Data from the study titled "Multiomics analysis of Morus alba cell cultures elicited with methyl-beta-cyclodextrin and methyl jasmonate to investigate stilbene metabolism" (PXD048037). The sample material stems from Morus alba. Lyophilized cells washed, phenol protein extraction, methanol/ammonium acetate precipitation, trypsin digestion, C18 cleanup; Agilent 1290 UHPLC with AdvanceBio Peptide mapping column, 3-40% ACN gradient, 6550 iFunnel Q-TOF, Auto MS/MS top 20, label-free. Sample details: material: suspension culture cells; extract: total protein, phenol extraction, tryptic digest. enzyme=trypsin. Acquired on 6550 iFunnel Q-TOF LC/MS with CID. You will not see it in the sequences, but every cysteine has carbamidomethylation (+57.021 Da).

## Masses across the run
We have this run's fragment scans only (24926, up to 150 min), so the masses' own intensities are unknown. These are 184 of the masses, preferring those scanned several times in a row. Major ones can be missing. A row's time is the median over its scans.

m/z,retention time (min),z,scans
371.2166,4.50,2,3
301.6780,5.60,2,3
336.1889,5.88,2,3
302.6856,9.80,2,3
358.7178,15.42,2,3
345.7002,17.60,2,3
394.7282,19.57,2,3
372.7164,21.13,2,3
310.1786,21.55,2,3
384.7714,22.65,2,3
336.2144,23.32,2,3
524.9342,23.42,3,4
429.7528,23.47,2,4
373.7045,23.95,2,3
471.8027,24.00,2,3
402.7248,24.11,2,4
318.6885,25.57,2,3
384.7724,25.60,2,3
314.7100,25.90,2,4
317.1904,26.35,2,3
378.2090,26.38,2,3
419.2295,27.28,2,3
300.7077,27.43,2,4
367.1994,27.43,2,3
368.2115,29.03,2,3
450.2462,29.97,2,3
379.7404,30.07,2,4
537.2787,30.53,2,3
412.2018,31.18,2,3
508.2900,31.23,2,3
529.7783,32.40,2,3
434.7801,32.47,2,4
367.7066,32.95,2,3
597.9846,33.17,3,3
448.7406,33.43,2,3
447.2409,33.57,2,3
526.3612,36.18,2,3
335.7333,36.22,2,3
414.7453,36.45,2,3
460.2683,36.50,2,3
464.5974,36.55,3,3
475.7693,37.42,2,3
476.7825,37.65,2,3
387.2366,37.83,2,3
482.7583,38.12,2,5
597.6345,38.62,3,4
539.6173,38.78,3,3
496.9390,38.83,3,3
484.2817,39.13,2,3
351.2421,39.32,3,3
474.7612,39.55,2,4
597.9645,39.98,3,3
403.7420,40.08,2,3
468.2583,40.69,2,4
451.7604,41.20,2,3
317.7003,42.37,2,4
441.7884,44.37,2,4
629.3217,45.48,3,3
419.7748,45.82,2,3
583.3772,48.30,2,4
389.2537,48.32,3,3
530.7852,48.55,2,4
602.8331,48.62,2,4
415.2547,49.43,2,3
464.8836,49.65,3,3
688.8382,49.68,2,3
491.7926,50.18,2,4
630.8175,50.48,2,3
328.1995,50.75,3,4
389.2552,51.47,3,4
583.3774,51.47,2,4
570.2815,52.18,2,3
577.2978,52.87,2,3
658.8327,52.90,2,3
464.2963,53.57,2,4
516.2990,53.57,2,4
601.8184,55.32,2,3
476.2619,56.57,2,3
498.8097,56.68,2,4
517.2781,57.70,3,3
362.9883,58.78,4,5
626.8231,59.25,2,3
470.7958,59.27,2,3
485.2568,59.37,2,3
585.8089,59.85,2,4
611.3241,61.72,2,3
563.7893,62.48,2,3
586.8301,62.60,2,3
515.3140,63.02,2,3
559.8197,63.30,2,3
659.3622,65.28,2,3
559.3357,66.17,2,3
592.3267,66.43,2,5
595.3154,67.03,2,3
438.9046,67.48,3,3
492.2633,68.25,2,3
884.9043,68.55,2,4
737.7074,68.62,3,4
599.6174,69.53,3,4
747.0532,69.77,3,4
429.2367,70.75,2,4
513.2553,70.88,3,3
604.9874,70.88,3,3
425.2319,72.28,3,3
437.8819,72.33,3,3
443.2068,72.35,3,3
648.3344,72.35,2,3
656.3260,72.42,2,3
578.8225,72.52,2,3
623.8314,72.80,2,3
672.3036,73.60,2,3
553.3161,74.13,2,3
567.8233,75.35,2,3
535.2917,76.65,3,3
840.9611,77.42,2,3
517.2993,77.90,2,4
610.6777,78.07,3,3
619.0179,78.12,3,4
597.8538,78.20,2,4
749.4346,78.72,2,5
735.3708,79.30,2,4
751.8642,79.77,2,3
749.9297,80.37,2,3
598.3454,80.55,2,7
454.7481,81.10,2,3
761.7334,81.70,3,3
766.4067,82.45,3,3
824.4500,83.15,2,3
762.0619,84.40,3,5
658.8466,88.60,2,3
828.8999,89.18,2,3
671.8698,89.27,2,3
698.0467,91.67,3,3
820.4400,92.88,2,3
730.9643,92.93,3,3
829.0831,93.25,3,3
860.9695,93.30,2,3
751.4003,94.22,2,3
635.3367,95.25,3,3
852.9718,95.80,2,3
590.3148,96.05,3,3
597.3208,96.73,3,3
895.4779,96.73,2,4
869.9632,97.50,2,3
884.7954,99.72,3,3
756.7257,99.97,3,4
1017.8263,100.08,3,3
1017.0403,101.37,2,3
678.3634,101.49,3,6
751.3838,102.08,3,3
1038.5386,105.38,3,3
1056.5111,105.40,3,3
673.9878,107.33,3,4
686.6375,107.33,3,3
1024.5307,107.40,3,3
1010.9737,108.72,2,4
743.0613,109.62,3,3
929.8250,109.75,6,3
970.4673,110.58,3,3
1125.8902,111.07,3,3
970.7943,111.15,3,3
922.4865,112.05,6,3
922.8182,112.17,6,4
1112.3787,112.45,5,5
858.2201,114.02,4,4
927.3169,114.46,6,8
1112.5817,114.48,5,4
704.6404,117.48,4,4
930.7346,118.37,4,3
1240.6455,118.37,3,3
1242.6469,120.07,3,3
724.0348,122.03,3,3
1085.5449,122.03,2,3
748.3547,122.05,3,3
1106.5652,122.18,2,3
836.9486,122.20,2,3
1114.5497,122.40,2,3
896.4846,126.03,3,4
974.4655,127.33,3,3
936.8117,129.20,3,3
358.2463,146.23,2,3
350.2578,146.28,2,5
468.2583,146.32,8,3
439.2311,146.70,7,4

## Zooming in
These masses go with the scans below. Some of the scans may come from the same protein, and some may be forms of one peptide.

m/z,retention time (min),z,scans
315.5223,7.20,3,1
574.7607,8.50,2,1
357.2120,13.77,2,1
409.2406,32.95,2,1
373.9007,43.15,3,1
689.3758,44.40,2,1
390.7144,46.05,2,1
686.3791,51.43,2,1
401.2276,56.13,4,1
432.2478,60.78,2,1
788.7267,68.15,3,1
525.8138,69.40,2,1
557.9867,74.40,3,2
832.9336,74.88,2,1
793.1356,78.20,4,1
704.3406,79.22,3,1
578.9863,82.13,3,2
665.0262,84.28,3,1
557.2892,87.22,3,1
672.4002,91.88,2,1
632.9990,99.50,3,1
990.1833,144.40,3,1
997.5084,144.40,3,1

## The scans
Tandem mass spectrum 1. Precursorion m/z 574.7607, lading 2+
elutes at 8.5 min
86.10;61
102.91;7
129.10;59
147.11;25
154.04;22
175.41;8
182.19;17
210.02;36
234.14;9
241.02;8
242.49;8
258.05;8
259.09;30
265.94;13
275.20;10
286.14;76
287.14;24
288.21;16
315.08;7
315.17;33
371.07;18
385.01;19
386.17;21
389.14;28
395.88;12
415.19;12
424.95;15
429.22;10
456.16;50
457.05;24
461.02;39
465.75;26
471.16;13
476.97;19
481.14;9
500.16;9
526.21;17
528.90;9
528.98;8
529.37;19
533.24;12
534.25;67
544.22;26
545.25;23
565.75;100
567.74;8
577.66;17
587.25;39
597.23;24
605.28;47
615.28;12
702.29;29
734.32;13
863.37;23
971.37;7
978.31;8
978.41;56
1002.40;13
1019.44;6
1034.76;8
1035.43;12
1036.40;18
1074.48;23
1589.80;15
Best candidate: LGDEEASDANK [99%]
Peak labels:
mz,ion
565.75,precursor-H2O++
286.14,b3
534.25,y5
86.10,imm. L/I
605.28,y6
315.17,y3-NH3
702.29,b7
544.22,b5
147.11,y1
863.37,y8
526.21,b5-H2O
1002.40,b10
1035.43,y10

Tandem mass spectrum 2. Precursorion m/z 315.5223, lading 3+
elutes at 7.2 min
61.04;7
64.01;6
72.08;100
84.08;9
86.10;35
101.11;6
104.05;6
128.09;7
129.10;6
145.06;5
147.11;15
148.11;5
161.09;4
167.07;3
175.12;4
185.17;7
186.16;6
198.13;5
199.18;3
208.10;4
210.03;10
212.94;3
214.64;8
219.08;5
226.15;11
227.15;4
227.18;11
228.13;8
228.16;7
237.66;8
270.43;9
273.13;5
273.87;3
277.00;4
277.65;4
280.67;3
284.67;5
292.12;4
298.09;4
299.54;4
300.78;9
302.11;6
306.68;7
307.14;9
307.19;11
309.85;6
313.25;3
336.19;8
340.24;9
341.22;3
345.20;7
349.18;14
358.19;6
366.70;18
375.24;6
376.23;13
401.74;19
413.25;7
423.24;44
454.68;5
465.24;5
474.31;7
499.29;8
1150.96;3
Best candidate: VLEEK[Carbamyl]RK [85%]
Peak labels:
mz,ion
72.08,imm. V
423.24,y6++
86.10,imm. L/I
366.70,y5++
147.11,y1
84.08,imm. K-NH3
237.66,y3++
185.17,a2
474.31,y3
309.85,precursor-NH3+++
129.10,y1-H2O
358.19,y5-NH3++
101.11,imm. K

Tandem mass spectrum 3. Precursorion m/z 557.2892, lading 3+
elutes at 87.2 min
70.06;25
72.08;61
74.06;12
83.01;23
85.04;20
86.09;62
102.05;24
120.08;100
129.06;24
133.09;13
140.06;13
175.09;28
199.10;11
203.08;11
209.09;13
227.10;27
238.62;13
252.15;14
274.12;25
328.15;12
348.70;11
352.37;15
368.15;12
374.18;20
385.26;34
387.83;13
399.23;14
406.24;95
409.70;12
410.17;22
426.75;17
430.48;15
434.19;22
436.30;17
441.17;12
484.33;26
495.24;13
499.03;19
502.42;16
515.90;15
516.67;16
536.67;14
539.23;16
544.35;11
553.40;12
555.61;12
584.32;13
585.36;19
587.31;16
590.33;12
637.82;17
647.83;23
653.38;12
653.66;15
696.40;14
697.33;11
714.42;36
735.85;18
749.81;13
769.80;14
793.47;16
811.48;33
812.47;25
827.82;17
Best candidate: MAAFYAGFPETVPIR [99%]
Peak labels:
mz,ion
120.08,imm. F
406.24,y7++
86.09,imm. L/I
72.08,imm. V
714.42,y6
385.26,y3
811.48,y7
175.09,a2
227.10,int(PE)
484.33,y4
70.06,imm. P
274.12,b3
585.36,y5
793.47,y7-H2O
696.40,y6-H2O
328.15,int(PET)
74.06,imm. T
203.08,b2
348.70,y6-H2O++

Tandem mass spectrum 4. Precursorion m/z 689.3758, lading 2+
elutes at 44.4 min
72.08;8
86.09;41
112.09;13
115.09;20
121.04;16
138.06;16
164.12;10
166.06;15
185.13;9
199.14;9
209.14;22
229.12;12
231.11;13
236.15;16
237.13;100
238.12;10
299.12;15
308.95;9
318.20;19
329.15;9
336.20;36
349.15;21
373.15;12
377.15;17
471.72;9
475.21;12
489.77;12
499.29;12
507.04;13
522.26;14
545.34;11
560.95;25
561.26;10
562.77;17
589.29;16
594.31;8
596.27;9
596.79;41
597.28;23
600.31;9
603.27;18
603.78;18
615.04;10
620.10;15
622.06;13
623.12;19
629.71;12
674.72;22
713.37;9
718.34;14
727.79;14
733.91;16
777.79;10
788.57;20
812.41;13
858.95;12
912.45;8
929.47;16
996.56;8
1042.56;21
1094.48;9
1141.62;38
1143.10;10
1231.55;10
Best candidate: HVVITDLPQEAR [90%]
Peak labels:
mz,ion
237.13,b2
86.09,imm. L/I
1141.62,y10
336.20,b3
209.14,a2
1042.56,y9
318.20,b3-H2O
929.47,y8
112.09,imm. R-NH3
600.31,y5
912.45,y8-NH3
72.08,imm. V

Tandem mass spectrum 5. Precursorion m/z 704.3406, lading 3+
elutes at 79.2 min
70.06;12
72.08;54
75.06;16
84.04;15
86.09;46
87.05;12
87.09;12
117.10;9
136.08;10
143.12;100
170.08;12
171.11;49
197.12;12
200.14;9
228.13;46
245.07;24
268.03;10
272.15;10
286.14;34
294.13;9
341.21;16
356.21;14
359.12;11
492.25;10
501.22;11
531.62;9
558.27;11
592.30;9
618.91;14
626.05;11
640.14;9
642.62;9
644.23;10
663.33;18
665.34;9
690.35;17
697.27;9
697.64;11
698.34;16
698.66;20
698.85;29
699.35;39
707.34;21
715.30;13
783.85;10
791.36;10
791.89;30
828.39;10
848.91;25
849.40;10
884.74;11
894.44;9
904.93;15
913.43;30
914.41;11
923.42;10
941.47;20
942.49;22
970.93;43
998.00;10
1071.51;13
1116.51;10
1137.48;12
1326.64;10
Best candidate: GIDENWAAALEHNPEAFAR [99%]
Peak labels:
mz,ion
143.12,a2
171.11,b2
86.09,imm. L/I
970.93,y17++
699.35,y13++ iso1
286.14,b3
791.89,y14++
913.43,y16++
698.85,y13++
848.91,y15++
245.07,int(DE)
698.66,precursor-NH3+++
941.47,y8
663.33,y12++
690.35,y6
698.34,precursor-H2O+++
904.93,y16-NH3++
715.30,b6
70.06,imm. P
359.12,int(DEN)
592.30,y10++

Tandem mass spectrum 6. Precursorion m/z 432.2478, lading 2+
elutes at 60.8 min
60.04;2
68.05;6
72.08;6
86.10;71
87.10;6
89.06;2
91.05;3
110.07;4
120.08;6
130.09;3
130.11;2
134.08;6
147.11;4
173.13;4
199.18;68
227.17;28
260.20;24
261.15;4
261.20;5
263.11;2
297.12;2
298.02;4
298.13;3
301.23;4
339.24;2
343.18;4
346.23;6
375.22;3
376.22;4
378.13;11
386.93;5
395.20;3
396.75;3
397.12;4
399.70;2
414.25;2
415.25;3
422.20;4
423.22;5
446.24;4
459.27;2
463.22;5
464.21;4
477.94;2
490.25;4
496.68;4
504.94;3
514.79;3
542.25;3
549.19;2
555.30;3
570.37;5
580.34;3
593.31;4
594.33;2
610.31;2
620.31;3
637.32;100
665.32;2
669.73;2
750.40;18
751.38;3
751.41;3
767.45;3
Best candidate: LIFDDIK [95%]
Peak labels:
mz,ion
637.32,y5
86.10,imm. L/I
199.18,a2
227.17,b2
260.20,y2
750.40,y6
378.13,int(FDD)
120.08,imm. F
490.25,y4
375.22,y3
130.09,y1-NH3

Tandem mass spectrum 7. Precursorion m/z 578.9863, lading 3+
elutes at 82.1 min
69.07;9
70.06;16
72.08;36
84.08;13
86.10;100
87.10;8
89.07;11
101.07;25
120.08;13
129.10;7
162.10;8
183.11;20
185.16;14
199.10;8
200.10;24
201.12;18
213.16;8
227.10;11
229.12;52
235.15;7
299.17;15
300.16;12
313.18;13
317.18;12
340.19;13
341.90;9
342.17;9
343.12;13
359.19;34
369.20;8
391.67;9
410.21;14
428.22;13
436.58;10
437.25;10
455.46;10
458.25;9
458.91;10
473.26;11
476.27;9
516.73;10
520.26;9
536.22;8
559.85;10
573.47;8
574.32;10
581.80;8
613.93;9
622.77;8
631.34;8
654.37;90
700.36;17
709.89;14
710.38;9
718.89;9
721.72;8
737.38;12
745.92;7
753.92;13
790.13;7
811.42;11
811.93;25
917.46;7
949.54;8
Best candidate: LDAQPELFIHIVPDK [90%]
Peak labels:
mz,ion
86.10,imm. L/I
654.37,y11++
229.12,b2
72.08,imm. V
359.19,y3
101.07,imm. Q
201.12,a2
70.06,imm. P
410.21,b4-H2O
709.89,y12-NH3++
120.08,imm. F
84.08,imm. K-NH3
428.22,b4
340.19,int(PEL)
753.92,y13++
300.16,b3
811.42,y14++
458.25,y4
476.27,y8-NH3++
342.17,y3-NH3
87.10,imm. L/I iso1

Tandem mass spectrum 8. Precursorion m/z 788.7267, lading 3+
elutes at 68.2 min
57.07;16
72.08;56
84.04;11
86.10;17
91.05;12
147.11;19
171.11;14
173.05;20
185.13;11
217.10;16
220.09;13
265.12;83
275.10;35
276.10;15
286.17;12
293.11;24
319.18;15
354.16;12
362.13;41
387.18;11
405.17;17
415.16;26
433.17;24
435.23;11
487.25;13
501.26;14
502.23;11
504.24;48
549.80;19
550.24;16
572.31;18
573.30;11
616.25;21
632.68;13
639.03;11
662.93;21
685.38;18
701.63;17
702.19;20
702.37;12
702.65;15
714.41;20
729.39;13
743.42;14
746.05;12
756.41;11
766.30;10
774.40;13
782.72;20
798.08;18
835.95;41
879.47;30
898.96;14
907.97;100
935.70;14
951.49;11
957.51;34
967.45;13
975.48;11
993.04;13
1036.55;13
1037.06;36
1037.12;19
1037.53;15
Best candidate: EYSAVGSDVSLLASDQLKPGEAK [90%]
Peak labels:
mz,ion
907.97,y18++
265.12,a2
72.08,imm. V
362.13,b3-H2O
835.95,y16++
957.51,y19++
879.47,y17++
293.11,b2
433.17,b4-H2O
147.11,y1
685.38,y13++
572.31,y11++
86.10,imm. L/I
550.24,b5
898.96,y18-H2O++
171.11,int(AV)
501.26,y5
993.04,y20++
1036.55,y21++
185.13,int(LA)

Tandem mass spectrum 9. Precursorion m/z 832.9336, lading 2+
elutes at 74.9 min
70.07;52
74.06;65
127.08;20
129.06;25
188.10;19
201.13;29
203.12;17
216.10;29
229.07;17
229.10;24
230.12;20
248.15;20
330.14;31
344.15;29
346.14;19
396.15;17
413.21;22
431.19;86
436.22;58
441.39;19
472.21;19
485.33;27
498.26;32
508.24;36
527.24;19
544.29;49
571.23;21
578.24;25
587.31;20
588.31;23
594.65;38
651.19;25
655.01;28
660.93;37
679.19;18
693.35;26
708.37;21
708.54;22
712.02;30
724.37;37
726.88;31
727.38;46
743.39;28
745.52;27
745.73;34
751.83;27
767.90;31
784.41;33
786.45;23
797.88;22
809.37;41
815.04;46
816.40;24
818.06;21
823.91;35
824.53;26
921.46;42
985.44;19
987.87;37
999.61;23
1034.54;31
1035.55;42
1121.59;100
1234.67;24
Best candidate: TNNTLSIIDSGIGMTK [99%]
Peak labels:
mz,ion
1121.59,y11
431.19,b4
74.06,a1
436.22,y4
921.46,y9
823.91,precursor-H2O++
1034.54,y10
330.14,b3
216.10,b2
693.35,y7
1234.67,y12
588.31,y6-H2O
527.24,b5-NH3
188.10,a2

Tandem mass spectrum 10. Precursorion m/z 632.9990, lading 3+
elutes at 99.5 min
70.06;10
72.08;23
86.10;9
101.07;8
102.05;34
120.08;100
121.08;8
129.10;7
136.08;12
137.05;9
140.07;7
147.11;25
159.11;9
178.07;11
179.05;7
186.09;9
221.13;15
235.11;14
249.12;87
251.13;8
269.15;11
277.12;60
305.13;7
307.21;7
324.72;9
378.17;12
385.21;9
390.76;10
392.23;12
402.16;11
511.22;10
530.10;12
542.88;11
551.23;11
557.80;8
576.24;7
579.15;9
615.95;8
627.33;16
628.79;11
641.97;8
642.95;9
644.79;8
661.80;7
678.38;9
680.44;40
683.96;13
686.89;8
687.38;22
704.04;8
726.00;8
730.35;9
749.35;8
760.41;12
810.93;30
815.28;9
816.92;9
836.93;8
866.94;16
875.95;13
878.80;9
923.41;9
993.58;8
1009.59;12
Best candidate: FETFSFEETVAVLHLK [90%]
Peak labels:
mz,ion
120.08,imm. F
249.12,a2
277.12,b2
680.44,y6
102.05,imm. E
810.93,y14++
147.11,y1
72.08,imm. V
866.94,b15-H2O++
235.11,int(FS)
875.95,b15++
1009.59,y9
760.41,y13++
378.17,b3
86.10,imm. L/I
686.89,y12++
129.10,y1-H2O

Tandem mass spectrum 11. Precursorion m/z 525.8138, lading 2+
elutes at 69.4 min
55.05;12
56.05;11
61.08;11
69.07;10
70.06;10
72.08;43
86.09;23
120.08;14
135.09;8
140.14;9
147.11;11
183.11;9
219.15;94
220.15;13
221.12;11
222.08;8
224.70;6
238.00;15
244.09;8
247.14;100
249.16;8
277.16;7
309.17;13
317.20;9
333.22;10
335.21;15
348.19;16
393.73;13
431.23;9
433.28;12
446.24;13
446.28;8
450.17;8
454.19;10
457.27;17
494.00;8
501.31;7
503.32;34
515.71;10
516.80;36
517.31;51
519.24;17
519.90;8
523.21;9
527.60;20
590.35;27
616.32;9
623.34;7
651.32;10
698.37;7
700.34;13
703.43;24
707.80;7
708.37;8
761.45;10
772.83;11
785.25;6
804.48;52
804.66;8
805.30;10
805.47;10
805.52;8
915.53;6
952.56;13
Best candidate: VFTLSGLSVK [99%]
Peak labels:
mz,ion
247.14,b2
219.15,a2
804.48,y8
517.31,precursor-NH3++
72.08,imm. V
516.80,precursor-H2O++
503.32,y5
590.35,y6
703.43,y7
348.19,b3
120.08,imm. F
147.11,y1
333.22,y3

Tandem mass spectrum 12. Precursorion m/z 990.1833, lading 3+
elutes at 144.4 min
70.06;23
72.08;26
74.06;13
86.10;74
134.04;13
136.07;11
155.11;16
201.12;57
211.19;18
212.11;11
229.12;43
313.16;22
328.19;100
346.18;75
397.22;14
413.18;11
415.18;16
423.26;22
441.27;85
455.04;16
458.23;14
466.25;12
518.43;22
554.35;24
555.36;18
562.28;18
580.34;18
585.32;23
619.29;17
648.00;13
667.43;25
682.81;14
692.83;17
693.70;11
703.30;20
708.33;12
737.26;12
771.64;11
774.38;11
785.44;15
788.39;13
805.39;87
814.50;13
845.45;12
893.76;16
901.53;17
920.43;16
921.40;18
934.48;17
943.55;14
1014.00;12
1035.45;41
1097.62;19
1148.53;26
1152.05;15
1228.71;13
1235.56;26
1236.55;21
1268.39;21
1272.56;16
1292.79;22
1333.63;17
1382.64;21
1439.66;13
Best candidate: DLVLLLFETALLTSGFSLDDPNTFGNR [99%]
Peak labels:
mz,ion
328.19,b3
805.39,y7
441.27,b4
346.18,y3
86.10,imm. L/I
201.12,a2
229.12,b2
1035.45,y9
72.08,imm. V
1148.53,y10
1235.56,y11
667.43,b6
554.35,b5
70.06,imm. P
423.26,b4-H2O
1382.64,y12
1097.62,b10-H2O
920.43,y8
943.55,b8
682.81,y12-H2O++
1228.71,b11
814.50,b7
74.06,imm. T
1439.66,y13
708.33,y6

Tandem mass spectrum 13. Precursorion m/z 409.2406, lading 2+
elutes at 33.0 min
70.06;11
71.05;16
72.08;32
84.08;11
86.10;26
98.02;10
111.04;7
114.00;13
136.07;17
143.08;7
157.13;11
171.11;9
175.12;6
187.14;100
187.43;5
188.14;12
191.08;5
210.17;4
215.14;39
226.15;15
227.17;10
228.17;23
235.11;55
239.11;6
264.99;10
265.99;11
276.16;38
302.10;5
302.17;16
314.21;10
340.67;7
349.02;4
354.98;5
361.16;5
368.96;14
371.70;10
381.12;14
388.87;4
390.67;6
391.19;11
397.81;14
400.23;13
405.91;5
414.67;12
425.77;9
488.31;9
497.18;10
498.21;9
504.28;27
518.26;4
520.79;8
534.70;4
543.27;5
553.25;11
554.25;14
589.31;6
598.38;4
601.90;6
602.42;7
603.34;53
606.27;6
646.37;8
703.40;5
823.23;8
Best candidate: TLVIDTR [98%]
Peak labels:
mz,ion
187.14,a2
603.34,y5
215.14,b2
276.16,y2
72.08,imm. V
504.28,y4
86.10,imm. L/I
302.17,y5++
400.23,precursor-H2O++
391.19,y3
314.21,b3
175.12,y1

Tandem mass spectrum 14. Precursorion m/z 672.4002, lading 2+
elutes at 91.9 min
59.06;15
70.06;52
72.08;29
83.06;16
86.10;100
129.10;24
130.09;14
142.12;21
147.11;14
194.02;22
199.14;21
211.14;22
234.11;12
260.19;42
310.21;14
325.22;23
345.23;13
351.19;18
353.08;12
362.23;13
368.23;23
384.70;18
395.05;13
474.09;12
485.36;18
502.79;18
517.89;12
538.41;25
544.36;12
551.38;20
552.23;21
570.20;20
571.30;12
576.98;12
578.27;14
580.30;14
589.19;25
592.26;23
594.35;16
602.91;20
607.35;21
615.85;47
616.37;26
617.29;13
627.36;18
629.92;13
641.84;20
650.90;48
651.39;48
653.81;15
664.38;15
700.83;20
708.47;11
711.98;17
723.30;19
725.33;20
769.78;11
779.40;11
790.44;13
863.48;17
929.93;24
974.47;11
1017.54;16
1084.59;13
Best candidate: IPVK[Carbamyl]LIFDDIK [80%]
Peak labels:
mz,ion
86.10,imm. L/I
70.06,imm. P
615.85,y10++
260.19,y2
72.08,imm. V
211.14,b2
863.48,y7
1017.54,y8-NH3
130.09,y1-NH3
310.21,b3
147.11,y1
345.23,b6-H2O++
1084.59,b9

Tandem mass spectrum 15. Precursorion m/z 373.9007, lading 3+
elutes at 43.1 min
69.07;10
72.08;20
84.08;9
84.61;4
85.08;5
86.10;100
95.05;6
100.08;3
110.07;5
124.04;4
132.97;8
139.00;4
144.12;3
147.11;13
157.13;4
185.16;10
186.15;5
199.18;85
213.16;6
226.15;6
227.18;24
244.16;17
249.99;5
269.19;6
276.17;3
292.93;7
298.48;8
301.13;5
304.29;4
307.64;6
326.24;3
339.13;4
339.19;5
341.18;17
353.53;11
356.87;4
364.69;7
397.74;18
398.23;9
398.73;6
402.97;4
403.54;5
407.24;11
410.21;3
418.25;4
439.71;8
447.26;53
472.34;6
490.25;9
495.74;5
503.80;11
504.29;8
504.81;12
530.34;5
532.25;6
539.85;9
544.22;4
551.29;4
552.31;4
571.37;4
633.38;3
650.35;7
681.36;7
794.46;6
Best candidate: IIVLGHSGVPK [98%]
Peak labels:
mz,ion
86.10,imm. L/I
199.18,a2
447.26,y9++
227.18,b2
72.08,imm. V
397.74,y8++
341.18,y7++
244.16,y2
503.80,y10++
407.24,int(VLGH)
681.36,y7
226.15,y2-H2O
794.46,y8
110.07,imm. H
326.24,b3

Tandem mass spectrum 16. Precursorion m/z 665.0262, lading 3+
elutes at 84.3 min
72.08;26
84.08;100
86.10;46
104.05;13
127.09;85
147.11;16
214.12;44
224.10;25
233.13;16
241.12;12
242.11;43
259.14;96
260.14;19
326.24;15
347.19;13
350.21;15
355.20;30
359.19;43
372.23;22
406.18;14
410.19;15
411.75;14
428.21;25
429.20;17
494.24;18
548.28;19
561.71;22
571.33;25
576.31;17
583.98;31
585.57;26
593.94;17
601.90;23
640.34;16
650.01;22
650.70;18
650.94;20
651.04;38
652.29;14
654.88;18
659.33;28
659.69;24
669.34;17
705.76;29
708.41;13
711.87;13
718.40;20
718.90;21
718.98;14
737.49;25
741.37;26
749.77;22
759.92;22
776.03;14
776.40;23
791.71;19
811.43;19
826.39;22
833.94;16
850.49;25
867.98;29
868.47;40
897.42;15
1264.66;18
Best candidate: unassigned

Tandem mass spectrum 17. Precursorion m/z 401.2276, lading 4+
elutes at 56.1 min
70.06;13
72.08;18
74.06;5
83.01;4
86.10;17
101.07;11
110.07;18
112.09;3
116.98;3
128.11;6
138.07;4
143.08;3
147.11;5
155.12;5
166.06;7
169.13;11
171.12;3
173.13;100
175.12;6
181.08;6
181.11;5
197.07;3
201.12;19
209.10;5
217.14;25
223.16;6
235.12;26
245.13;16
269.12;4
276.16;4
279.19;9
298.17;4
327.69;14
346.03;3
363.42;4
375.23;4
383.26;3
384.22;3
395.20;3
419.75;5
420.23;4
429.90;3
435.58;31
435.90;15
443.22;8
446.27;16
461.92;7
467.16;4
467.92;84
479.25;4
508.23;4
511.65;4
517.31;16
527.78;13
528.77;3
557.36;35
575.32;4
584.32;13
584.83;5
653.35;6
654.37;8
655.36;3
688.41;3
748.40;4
Best candidate: TVPHLVDAIHAAVTR via the M+2 peak [90%]
Peak labels:
mz,ion
173.13,a2
201.12,b2
110.07,imm. H
72.08,imm. V
86.10,imm. L/I
517.31,y5
446.27,y4
327.69,y6++
70.06,imm. P
654.37,y6
175.12,y1
419.75,y8++
74.06,a1
375.23,y7-H2O++
276.16,y2
384.22,y7++
112.09,imm. R-NH3

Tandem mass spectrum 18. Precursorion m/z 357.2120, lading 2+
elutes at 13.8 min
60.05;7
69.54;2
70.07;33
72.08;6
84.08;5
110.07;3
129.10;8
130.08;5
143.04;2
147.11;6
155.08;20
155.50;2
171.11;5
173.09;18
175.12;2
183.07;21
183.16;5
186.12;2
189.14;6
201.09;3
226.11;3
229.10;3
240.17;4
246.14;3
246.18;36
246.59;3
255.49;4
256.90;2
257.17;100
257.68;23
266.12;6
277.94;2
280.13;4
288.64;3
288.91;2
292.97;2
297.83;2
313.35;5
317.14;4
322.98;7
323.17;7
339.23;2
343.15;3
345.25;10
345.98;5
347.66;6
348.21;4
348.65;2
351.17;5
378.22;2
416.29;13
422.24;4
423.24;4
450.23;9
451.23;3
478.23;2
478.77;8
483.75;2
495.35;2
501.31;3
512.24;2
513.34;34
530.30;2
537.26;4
Best candidate: EAPAVVK [98%]
Peak labels:
mz,ion
257.17,y5++
246.18,y2
513.34,y5
70.07,imm. P
183.07,b2-H2O
173.09,a2
416.29,y4
345.25,y3
450.23,b5-H2O
147.11,y1
72.08,imm. V
130.08,y1-NH3
84.08,imm. K-NH3
351.17,b4-H2O
280.13,b3-H2O
348.21,precursor-H2O++
201.09,b2

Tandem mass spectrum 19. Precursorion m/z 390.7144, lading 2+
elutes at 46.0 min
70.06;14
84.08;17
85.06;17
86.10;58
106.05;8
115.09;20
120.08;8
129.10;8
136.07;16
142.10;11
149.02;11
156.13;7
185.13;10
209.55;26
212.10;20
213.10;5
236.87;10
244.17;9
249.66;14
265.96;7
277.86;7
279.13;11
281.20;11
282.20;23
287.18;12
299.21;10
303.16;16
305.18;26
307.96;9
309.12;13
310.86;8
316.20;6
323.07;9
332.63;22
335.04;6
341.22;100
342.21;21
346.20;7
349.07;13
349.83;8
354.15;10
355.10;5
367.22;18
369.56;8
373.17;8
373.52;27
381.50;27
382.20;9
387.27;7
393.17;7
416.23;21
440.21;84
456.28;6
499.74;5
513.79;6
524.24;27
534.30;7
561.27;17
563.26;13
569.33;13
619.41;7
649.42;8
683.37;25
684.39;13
Best candidate: PNLDPPK [85%]
Peak labels:
mz,ion
341.22,y3
440.21,b4
86.10,imm. L/I
683.37,y6
212.10,b2
84.08,imm. K-NH3
70.06,imm. P
569.33,y5
382.20,precursor-NH3++
244.17,y2

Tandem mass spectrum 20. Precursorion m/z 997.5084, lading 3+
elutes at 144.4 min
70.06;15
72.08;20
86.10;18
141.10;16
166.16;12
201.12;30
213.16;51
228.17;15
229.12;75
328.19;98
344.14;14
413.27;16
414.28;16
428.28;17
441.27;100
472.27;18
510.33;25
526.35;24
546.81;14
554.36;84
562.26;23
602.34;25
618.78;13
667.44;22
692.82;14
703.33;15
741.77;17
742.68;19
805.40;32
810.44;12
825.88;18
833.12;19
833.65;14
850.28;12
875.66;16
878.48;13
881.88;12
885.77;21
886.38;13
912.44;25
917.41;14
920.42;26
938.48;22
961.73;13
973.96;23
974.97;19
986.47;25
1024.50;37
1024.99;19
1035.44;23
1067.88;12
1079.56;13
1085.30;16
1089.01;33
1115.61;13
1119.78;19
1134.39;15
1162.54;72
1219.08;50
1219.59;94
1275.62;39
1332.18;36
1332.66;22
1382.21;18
Best candidate: DLVLLLFETALLTSGFSLDDPNTFGNR, carrying a sodium ion in place of a proton (+21.982 Da) at an undetermined site [40%]
Peak labels:
mz,ion
441.27,b4
328.19,b3
1219.59,y22++ iso1
554.36,b5
229.12,b2
1162.54,y21++
213.16,int(LV)
1219.08,y22++
1275.62,y23++
1024.50,y19++
1332.18,y24++
1089.01,y20++
805.40,y7
201.12,a2
920.42,y8
973.96,y18++
667.44,b6
86.10,imm. L/I
413.27,a4
70.06,imm. P
1115.61,b10

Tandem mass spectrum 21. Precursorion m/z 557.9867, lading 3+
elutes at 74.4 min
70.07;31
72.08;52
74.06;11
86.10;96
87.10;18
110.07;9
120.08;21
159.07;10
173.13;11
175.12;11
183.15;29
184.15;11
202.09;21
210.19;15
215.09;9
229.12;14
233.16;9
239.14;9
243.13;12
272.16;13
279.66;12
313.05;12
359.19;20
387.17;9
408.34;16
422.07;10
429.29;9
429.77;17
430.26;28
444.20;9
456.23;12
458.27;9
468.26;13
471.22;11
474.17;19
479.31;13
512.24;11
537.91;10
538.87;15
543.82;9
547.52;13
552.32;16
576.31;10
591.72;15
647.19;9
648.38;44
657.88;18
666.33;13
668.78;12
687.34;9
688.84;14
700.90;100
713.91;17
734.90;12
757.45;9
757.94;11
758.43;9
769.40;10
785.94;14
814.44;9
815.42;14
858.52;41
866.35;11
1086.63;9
Best candidate: TGISNIEVPITFRPK [99%]
Peak labels:
mz,ion
700.90,y12++
86.10,imm. L/I
72.08,imm. V
648.38,y5
858.52,y7
70.07,imm. P
359.19,b4
87.10,imm. L/I iso1
429.77,y7++
552.32,precursor-NH3+++
785.94,y14++
229.12,int(EV)
272.16,b3
74.06,y1++
757.94,y13++ iso1
159.07,b2
757.45,y13++
543.82,y9++
814.44,b8
1086.63,y9

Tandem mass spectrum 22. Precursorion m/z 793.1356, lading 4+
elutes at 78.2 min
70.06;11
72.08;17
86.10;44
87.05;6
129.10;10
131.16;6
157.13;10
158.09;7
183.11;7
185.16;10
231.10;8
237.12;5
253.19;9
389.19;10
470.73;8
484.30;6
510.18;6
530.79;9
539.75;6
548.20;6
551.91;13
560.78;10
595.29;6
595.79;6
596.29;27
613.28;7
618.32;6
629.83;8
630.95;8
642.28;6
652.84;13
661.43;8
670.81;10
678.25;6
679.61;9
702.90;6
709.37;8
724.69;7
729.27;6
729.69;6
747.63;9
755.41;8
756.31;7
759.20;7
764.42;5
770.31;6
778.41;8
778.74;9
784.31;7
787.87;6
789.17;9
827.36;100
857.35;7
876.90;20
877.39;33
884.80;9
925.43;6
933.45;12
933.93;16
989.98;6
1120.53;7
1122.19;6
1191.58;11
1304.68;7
Best candidate: ALMASHSPPLDALIVPSEDYHQSEYVSGR [90%]
Peak labels:
mz,ion
827.36,y14++
86.10,imm. L/I
877.39,y15++ iso1
596.29,b12++
876.90,y15++
72.08,imm. V
652.84,b13++
551.91,y14+++
933.45,y16++
1191.58,b12
70.06,imm. P
157.13,a2
560.78,b11++
389.19,b8-H2O++
670.81,y11++
709.37,b14++
1304.68,b13
1120.53,b11
158.09,y1-NH3
613.28,y10++
925.43,y8
989.98,y17++
770.31,y13-NH3++

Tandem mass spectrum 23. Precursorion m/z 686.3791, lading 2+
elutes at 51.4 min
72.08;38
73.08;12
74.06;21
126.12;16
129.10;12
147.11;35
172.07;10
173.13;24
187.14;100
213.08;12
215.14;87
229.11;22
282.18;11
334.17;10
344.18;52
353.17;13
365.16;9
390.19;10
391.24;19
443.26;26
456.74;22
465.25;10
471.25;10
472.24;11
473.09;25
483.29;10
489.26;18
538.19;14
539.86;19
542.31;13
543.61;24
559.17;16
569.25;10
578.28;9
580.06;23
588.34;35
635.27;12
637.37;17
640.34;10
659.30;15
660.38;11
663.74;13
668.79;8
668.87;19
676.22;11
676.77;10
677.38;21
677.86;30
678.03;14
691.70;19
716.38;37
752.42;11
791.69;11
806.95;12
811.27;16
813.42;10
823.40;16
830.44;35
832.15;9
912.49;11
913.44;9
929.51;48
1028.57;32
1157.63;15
Best candidate: TLEVVNGAVNEVK [99%]
Peak labels:
mz,ion
187.14,a2
215.14,b2
344.18,b3
929.51,y9
72.08,imm. V
716.38,y7
588.34,y5
830.44,y8
1028.57,y10
677.86,precursor-NH3++
443.26,b4
456.74,y9-NH3++
74.06,a1
677.38,precursor-H2O++
489.26,y4
1157.63,y11
542.31,b5
129.10,y1-H2O
912.49,y9-NH3
472.24,y4-NH3
813.42,y8-NH3
465.25,y9++
471.25,y4-H2O
172.07,int(NG)

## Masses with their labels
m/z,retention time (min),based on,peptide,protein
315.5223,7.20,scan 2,VLEEK[Carbamyl]RK,Hyaluronan/mRNA-binding protein domain-containing protein (W9RPW5)
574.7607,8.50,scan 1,LGDEEASDANK,Hyaluronan/mRNA-binding protein domain-containing protein (W9RPW5)
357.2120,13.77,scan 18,EAPAVVK,Cytochrome c oxidase subunit 5b-2 (W9QF69)
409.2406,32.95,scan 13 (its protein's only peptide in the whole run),TLVIDTR,Uncharacterized protein (W9RWQ1) (rests on one peptide)
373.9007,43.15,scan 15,IIVLGHSGVPK,Glucosidase II subunit alpha (W9R074)
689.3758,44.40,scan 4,HVVITDLPQEAR,Putative oxidoreductase (W9QXT2)
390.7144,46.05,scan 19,PNLDPPK,Glucosidase II subunit alpha (W9R074)
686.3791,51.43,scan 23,TLEVVNGAVNEVK,Peroxisomal and mitochondrial division factor 2 (W9RHF1)
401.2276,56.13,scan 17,TVPHLVDAIHAAVTR via the M+2 peak,Aspartate aminotransferase (W9S171)
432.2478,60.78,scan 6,LIFDDIK,Late embryogenesis abundant protein Lea14-A (W9RF40)
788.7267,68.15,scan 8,EYSAVGSDVSLLASDQLKPGEAK,Putative Xaa-Pro aminopeptidase P (W9RAY7)
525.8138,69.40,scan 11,VFTLSGLSVK,Aspartate aminotransferase (W9S171)
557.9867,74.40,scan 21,TGISNIEVPITFRPK,Late embryogenesis abundant protein Lea14-A (W9RF40)
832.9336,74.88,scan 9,TNNTLSIIDSGIGMTK,Heat shock cognate protein 80 (W9RXY8)
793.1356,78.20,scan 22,ALMASHSPPLDALIVPSEDYHQSEYVSGR,Putative Xaa-Pro aminopeptidase P (W9RAY7)
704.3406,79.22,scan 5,GIDENWAAALEHNPEAFAR,DNA damage-inducible protein 1 (W9RCT4)
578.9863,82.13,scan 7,LDAQPELFIHIVPDK,Heat shock cognate protein 80 (W9RXY8)
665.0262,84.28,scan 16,unassigned,-
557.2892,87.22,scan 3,MAAFYAGFPETVPIR,acetyl-CoA C-acyltransferase (W9RJR4)
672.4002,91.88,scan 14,IPVK[Carbamyl]LIFDDIK (uncertain),"Late embryogenesis abundant protein Lea14-A (W9RF40), if the peptide is right"
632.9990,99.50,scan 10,FETFSFEETVAVLHLK,Late embryogenesis abundant protein Lea14-A (W9RF40)
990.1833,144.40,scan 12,DLVLLLFETALLTSGFSLDDPNTFGNR,Heat shock cognate protein 80 (W9RXY8)
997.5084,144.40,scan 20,DLVLLLFETALLTSGFSLDDPNTFGNR with a sodium ion in place of a proton (+21.982 Da); the site is not settled (only a guess),"Heat shock cognate protein 80 (W9RXY8), if the peptide is right"

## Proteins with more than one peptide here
- Scans 1 and 2: 2 peptides of Hyaluronan/mRNA-binding protein domain-containing protein (L484_024026, W9RPW5, Morus notabilis). These scans cover residues 235-245 and 270-276 of its 463 residues.
- Scans 6, 10 and 21: 3 peptides of Late embryogenesis abundant protein Lea14-A (L484_020339, W9RF40, Morus notabilis). These scans cover residues 133-139, 194-209 and 248-262 of its 367 residues. Scan 14 may belong here too.
- Scans 7, 9 and 12: 3 peptides of Heat shock cognate protein 80 (L484_020213, W9RXY8, Morus notabilis). These scans cover residues 57-87 and 632-658 of its 732 residues. Scan 20 may belong here too.
- Scans 8 and 22: 2 peptides of Putative Xaa-Pro aminopeptidase P (L484_009039, W9RAY7, Morus notabilis). These scans cover residues 12-40 and 251-273 of its 660 residues.
- Scans 11 and 17: 2 peptides of Aspartate aminotransferase (L484_007268, W9S171, Morus notabilis). These scans cover residues 198-207 and 447-461 of its 463 residues.
- Scans 15 and 19: 2 peptides of Glucosidase II subunit alpha (L484_014726, W9R074, Morus notabilis). These scans cover residues 107-113 and 813-823 of its 870 residues.